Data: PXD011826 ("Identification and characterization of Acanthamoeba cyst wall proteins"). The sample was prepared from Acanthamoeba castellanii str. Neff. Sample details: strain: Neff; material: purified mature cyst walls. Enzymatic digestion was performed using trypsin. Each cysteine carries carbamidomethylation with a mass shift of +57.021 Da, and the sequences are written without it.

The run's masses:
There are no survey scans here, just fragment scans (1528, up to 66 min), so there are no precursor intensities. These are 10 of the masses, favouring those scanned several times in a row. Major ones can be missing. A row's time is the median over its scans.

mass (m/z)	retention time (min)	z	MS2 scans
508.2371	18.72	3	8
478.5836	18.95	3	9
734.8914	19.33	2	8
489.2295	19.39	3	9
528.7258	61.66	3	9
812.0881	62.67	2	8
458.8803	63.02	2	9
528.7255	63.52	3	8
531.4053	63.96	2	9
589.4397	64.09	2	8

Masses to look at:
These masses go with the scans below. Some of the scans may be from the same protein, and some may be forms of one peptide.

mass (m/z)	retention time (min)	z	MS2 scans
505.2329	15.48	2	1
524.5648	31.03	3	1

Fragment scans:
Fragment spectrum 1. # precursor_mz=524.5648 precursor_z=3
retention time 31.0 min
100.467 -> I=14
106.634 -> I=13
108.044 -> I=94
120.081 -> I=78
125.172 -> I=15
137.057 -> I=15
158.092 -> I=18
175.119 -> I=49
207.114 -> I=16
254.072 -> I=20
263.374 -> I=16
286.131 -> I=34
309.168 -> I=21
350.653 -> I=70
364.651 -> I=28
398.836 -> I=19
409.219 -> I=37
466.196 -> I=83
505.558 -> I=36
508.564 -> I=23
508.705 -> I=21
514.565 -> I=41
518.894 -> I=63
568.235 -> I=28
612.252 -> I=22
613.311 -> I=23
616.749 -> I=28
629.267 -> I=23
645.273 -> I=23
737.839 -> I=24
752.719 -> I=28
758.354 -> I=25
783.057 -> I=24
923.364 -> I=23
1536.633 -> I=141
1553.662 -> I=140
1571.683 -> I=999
Peptide: no reliable match

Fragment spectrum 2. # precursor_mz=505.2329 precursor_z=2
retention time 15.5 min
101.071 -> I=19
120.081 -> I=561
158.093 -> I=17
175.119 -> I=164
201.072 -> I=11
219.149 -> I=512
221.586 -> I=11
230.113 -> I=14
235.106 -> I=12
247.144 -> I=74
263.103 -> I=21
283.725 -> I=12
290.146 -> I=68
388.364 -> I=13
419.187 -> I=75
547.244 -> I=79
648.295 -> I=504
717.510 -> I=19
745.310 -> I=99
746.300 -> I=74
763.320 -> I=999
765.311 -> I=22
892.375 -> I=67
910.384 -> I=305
Peptide: VFDTQEDR
Match confidence: 0.99
Protein: Uncharacterized protein (ACA1_355970, L8H9Y4)
Labelled peaks:
ion	m/z
immonium Q	101.071
immonium F	120.081
y1-NH3	158.093
y1	175.119
a2	219.149
TQ internal	230.113
FD-CO internal	235.106
b2	247.144
FD internal	263.103
y2	290.146
y3	419.187
y4	547.244
y5	648.295
y6-H2O	745.310
y6-NH3	746.300
y6	763.320
y7-H2O	892.375
y7	910.384

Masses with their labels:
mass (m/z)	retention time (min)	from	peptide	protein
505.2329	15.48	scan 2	VFDTQEDR	Uncharacterized protein (L8H9Y4)
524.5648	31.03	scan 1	no label	-